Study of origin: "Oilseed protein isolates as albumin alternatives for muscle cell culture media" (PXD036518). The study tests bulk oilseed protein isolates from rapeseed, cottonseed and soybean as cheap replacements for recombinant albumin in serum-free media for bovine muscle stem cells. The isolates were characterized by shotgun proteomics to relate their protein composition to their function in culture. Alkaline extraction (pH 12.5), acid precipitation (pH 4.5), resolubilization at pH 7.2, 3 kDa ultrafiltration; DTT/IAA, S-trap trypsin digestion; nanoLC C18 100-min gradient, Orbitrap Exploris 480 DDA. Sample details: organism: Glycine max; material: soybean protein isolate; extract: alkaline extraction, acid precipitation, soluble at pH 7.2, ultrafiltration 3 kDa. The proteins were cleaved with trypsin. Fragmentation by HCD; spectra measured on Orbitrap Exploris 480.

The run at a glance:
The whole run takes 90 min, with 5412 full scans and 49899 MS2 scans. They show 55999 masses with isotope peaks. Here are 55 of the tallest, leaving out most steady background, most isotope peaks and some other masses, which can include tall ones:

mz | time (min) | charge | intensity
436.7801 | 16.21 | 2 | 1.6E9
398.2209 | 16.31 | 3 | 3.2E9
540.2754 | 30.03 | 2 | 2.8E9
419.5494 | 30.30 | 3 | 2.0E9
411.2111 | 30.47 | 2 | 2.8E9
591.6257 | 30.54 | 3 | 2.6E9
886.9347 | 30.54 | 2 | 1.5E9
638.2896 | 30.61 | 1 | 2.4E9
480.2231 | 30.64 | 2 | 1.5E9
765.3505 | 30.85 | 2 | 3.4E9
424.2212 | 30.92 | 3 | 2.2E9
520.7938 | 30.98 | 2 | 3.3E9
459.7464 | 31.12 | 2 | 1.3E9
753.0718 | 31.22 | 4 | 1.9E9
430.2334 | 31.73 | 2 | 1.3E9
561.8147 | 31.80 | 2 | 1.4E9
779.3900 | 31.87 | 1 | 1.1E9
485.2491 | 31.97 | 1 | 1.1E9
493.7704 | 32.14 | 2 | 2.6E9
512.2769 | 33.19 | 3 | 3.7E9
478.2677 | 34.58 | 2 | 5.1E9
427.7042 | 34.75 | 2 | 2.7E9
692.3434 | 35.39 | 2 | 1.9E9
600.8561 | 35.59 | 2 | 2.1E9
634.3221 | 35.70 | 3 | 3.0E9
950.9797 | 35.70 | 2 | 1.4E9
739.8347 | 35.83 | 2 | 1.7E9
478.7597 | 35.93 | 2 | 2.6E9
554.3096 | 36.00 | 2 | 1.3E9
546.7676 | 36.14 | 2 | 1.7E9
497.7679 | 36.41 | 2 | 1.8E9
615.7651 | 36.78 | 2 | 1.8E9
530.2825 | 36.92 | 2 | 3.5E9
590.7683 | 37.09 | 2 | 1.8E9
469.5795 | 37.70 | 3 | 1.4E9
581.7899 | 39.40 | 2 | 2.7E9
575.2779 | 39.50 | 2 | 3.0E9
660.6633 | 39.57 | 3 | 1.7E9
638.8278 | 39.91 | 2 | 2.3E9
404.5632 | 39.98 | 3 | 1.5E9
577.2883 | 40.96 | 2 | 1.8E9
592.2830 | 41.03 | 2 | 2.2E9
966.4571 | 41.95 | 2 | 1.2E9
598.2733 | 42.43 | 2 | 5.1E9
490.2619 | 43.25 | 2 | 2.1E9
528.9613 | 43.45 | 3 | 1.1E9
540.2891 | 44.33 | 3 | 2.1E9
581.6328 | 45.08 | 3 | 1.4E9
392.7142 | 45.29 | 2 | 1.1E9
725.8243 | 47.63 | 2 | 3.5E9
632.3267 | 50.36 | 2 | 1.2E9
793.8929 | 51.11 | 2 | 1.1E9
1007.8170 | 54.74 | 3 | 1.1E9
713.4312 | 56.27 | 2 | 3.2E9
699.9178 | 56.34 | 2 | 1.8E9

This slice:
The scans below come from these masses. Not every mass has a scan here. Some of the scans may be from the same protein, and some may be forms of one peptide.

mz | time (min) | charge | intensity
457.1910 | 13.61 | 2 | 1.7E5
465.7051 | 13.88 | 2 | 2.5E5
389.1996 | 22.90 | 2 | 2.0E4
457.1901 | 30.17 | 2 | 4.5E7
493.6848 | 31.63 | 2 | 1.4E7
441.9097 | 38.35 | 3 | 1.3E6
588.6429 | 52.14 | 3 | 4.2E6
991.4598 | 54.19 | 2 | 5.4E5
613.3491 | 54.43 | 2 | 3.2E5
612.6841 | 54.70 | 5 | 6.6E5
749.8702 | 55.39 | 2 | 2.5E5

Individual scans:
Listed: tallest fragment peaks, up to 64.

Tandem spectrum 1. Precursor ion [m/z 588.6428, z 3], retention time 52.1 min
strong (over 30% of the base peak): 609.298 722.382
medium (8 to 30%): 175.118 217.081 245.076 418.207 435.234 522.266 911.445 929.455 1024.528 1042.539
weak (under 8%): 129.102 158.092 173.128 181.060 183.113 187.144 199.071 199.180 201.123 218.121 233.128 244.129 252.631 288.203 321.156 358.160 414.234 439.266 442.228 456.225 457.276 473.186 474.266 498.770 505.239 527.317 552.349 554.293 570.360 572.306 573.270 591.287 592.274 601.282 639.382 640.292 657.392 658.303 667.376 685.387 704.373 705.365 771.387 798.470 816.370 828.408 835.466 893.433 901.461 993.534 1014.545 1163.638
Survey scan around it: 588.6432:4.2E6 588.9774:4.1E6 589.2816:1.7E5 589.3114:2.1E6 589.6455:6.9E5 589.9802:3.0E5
Assignment: LHHSTQPQILSSM(+15.99)LR
Estimated confidence: good
From: hypothetical protein (DARMORV10_C01P19620.1, A0A816RE12, Brassica napus)
Peak assignments:
y1	175.118
y2	288.203
y3	435.234
y3++	218.121
y4	522.266
y5	609.298
y6	722.382
y7	835.466
b8	929.455
b9	1042.539
y1-NH3	158.092
y3-NH3	418.207
y4-NH3	505.239
y4-H2O++	252.631
y5-H2O	591.287
y5-NH3	592.274
y6-H2O	704.373
y6-NH3	705.365
b8-H2O	911.445
b8-H2O++	456.225
b9-H2O	1024.528
a8	901.461
a9	1014.545
internal-LS-CO	173.128
internal-LS-H2O	183.113
internal-LS	201.123

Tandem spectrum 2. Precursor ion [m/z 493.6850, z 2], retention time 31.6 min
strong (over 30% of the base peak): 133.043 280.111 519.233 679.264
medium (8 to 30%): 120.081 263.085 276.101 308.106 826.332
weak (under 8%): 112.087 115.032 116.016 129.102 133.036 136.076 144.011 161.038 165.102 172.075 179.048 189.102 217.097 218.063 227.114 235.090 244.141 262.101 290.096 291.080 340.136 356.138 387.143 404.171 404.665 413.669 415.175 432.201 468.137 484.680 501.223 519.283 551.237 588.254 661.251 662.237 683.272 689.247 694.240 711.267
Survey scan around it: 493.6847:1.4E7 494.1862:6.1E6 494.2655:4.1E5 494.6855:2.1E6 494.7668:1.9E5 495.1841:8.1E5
Assignment: C(+57.02)FC(+57.02)SRPC(+57.02)
Estimated confidence: firm
From: Knottins-like domain-containing protein (LOC100306228, I1K554)
Peak assignments:
y1	179.048
y2	276.101
y3	432.201
y4	519.233
y5	679.264
y5++	340.136
y6	826.332
y6++	413.669
b2	308.106
b3	468.137
b5	711.267
b5++	356.138
b6++	404.665
y1-H2O	161.038
y3-NH3	415.175
y4-H2O	501.223
y5-H2O	661.251
y5-NH3	662.237
b2-H2O	290.096
b5-NH3	694.240
a1	133.043
a2	280.111
a5	683.272
precursor-H2O++	484.680
internal-SR	244.141
internal-C(+57.02)SR	404.171
internal-FC(+57.02)SR	551.237
immonium R-NH3	112.087
immonium F	120.081

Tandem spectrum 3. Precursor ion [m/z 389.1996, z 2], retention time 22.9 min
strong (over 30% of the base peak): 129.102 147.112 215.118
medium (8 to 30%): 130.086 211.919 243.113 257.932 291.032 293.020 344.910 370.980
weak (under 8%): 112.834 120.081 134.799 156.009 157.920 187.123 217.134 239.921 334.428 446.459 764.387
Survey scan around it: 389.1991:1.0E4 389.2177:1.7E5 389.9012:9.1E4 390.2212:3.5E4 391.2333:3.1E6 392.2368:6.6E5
Assignment: unidentified

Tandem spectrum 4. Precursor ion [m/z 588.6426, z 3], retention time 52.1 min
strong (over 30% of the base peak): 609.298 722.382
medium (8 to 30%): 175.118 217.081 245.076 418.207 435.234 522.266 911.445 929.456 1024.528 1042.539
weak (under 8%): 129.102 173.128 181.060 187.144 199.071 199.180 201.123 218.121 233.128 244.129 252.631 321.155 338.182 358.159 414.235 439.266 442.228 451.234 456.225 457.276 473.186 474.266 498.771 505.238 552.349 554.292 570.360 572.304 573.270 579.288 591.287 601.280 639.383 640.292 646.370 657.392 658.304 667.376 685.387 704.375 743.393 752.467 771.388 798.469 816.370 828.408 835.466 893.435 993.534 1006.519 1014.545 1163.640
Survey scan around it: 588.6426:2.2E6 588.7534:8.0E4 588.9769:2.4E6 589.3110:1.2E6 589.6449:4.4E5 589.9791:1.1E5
Same precursor as scan 1 and at about the same time. Shared peaks include scan 1's b9, y1, y3, y3++, y4, y5, y6 and y7.
Assignment: LHHSTQPQILSSM(+15.99)LR
Estimated confidence: fair
From: hypothetical protein (DARMORV10_C01P19620.1, A0A816RE12, Brassica napus), if the peptide is right
Peak assignments:
y1	175.118
y3	435.234
y3++	218.121
y4	522.266
y5	609.298
y6	722.382
y7	835.466
b8	929.456
b9	1042.539
y3-NH3	418.207
y4-NH3	505.238
y4-H2O++	252.631
y5-H2O	591.287
y6-H2O	704.375
b8-H2O	911.445
b8-H2O++	456.225
b9-H2O	1024.528
a9	1014.545
internal-LS-CO	173.128
internal-LS	201.123

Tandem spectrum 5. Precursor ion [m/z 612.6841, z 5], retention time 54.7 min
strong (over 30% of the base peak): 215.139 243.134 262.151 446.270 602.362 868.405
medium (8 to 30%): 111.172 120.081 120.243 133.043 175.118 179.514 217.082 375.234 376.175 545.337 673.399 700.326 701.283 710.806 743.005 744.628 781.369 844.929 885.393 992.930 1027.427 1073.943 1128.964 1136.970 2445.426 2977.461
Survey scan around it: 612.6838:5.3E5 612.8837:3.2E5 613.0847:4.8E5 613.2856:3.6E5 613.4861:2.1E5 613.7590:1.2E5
Assignment: unidentified

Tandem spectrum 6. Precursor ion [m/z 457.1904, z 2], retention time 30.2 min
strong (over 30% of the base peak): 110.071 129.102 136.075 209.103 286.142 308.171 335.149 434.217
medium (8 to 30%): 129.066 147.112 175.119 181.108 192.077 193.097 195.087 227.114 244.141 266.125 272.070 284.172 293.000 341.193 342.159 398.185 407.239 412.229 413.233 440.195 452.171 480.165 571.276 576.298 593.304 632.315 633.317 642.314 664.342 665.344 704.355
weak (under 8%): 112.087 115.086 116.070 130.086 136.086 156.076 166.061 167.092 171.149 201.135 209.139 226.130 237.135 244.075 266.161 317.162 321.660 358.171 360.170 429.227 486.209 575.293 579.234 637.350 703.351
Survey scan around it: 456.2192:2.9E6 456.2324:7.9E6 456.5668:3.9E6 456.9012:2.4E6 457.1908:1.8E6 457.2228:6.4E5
Assignment: (-17.03)-QC(+57.02)AHVC(+57.02)R
Estimated confidence: firm
From: Knottins-like domain-containing protein (LOC100306228, I1K554)
Peak assignments:
y1	175.119
y2	335.149
y3	434.217
y4	571.276
y4++	286.142
y5	642.314
y5++	321.660
b2	272.070
b4	480.165
b5	579.234
a2	244.075
a4	452.171
internal-AHV	308.171
immonium H	110.071
immonium R-NH3	112.087

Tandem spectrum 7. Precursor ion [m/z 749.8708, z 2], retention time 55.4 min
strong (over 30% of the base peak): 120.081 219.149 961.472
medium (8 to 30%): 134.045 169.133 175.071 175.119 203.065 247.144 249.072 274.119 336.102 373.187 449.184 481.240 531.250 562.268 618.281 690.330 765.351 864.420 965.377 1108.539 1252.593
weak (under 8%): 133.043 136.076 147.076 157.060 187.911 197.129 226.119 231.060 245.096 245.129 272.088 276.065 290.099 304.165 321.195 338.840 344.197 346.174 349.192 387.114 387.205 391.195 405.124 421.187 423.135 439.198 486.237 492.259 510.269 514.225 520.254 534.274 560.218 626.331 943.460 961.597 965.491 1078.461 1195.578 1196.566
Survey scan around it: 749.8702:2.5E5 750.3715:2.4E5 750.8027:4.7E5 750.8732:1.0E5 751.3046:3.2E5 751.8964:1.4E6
Assignment: FVGSFPVFSPSGDR
Estimated confidence: firm
From: Dipeptidylpeptidase IV N-terminal domain-containing protein (LOC100791865, I1KAD3)
Peak assignments:
y1	175.119
y5	531.250
y6	618.281
y7	765.351
y8	864.420
y9	961.472
y9++	481.240
y10	1108.539
y11	1195.578
y12	1252.593
b2	247.144
b3	304.165
b4	391.195
y5-NH3	514.225
y9-H2O	943.460
b4-H2O	373.187
b5-H2O	520.254
a2	219.149
internal-PV-CO	169.133
internal-PV	197.129
internal-FP	245.129
internal-FPV	344.197
immonium F	120.081
Probably mixed in: FGPM(+15.99)IQC(+57.02)DLSSDD (2+), giving y1 134.045, y2 249.072, y3 336.102, y4 423.135, b4 449.184, b5 562.268, b6 690.330, b8 965.377, b9 1078.461

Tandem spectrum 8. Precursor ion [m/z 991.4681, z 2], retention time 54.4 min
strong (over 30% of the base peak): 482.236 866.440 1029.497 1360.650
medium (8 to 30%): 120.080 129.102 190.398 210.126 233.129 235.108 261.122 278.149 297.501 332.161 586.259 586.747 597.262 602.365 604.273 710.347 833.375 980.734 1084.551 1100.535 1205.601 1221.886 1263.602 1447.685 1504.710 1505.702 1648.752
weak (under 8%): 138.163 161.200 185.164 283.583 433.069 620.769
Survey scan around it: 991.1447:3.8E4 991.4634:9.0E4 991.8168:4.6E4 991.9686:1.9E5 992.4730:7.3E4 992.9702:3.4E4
Assignment: FSVGSGSPYAYGVLDSGYR
Estimated confidence: firm
From: Proteasome subunit beta (LOC100778498, I1JXI9)
Peak assignments:
y4	482.236
y5	597.262
y6	710.347
y8	866.440
y9	1029.497
y10	1100.535
y11	1263.602
y12	1360.650
y13	1447.685
y14	1504.710
y16	1648.752
b2	235.108
b7-H2O	604.273
internal-PY-CO	233.129
internal-PY	261.122
internal-PYA	332.161
immonium F	120.080
y14 iso1	1505.702

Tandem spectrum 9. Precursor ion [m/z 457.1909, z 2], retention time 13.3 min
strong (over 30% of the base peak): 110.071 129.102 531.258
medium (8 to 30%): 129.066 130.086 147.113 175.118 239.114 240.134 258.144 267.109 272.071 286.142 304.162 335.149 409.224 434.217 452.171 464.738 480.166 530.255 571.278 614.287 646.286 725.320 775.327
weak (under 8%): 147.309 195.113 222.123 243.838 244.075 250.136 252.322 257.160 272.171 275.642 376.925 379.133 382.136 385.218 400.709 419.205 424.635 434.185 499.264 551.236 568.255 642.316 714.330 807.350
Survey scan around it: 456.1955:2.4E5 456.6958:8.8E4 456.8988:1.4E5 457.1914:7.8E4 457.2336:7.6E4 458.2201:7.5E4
The same precursor as scan 6, but 17 min earlier. Recurring here: that scan's b2, b4, y1, y2, y3, y4, y4++ and y5.
Assignment: (-17.03)-QC(+57.02)AHVC(+57.02)R
Estimated confidence: firm
From: Knottins-like domain-containing protein (LOC100306228, I1K554)
Peak assignments:
y1	175.118
y2	335.149
y3	434.217
y4	571.278
y4++	286.142
y5	642.316
b2	272.071
b4	480.166
a2	244.075
a4	452.171
immonium H	110.071

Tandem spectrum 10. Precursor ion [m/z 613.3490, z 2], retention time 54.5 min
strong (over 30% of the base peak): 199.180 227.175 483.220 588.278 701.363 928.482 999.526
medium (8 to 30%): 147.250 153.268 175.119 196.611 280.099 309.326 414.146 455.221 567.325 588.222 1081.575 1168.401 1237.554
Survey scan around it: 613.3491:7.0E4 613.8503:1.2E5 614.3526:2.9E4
Assignment: LLANILYSYR
Estimated confidence: good
From: Proteasome subunit beta (LOC100778498, I1JXI9)
Peak assignments:
y1	175.119
y4	588.278
y5	701.363
y7	928.482
y8	999.526
b2	227.175
a2	199.180

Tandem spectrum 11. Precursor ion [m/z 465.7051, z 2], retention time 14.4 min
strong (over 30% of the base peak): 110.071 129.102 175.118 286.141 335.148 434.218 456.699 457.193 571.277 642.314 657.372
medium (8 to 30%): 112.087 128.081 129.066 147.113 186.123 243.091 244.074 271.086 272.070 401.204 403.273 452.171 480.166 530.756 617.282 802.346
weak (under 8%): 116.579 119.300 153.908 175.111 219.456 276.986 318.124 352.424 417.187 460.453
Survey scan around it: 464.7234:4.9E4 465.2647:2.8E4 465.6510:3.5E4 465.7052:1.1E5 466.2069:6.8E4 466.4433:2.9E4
Compared with scan 9, the neutral mass is about 17.03 Da heavier. Recurring here: that scan's y1, y2, y3, y4, y4++ and y5.
Assignment: QC(+57.02)AHVC(+57.02)R
Estimated confidence: firm
From: Knottins-like domain-containing protein (LOC100306228, I1K554)
Peak assignments:
y1	175.118
y2	335.148
y3	434.218
y4	571.277
y4++	286.141
y5	642.314
y6	802.346
y2-NH3	318.124
y3-NH3	417.187
b2-H2O	271.086
b2-NH3	272.070
b4-NH3	480.166
precursor-H2O++	456.699
precursor-NH3++	457.193
immonium H	110.071
immonium R-NH3	112.087

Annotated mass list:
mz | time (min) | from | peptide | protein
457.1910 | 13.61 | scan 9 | (-17.03)-QC(+57.02)AHVC(+57.02)R | Knottins-like domain-containing protein (I1K554)
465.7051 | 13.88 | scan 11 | QC(+57.02)AHVC(+57.02)R | Knottins-like domain-containing protein (I1K554)
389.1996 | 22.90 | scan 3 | unassigned | -
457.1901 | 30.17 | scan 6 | (-17.03)-QC(+57.02)AHVC(+57.02)R | Knottins-like domain-containing protein (I1K554)
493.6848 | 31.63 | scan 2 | C(+57.02)FC(+57.02)SRPC(+57.02) | Knottins-like domain-containing protein (I1K554)
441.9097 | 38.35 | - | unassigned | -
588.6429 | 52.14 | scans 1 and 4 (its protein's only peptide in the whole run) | LHHSTQPQILSSM(+15.99)LR | hypothetical protein (A0A816RE12) (rests on one peptide)
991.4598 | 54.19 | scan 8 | FSVGSGSPYAYGVLDSGYR | Proteasome subunit beta (I1JXI9)
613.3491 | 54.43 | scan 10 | LLANILYSYR | Proteasome subunit beta (I1JXI9)
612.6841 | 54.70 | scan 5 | unassigned | -
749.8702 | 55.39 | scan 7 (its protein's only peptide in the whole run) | FVGSFPVFSPSGDR | Dipeptidylpeptidase IV N-terminal domain-containing protein (I1KAD3) (rests on one peptide)

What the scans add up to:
- Scans 2, 6, 9 and 11: 2 peptides of Knottins-like domain-containing protein (LOC100306228, I1K554). These scans cover residues 46-52 and 68-74 of its 74 residues.
- Scans 8 and 10: 2 peptides of Proteasome subunit beta (LOC100778498, I1JXI9). These scans cover residues 137-146 and 181-199 of its 272 residues.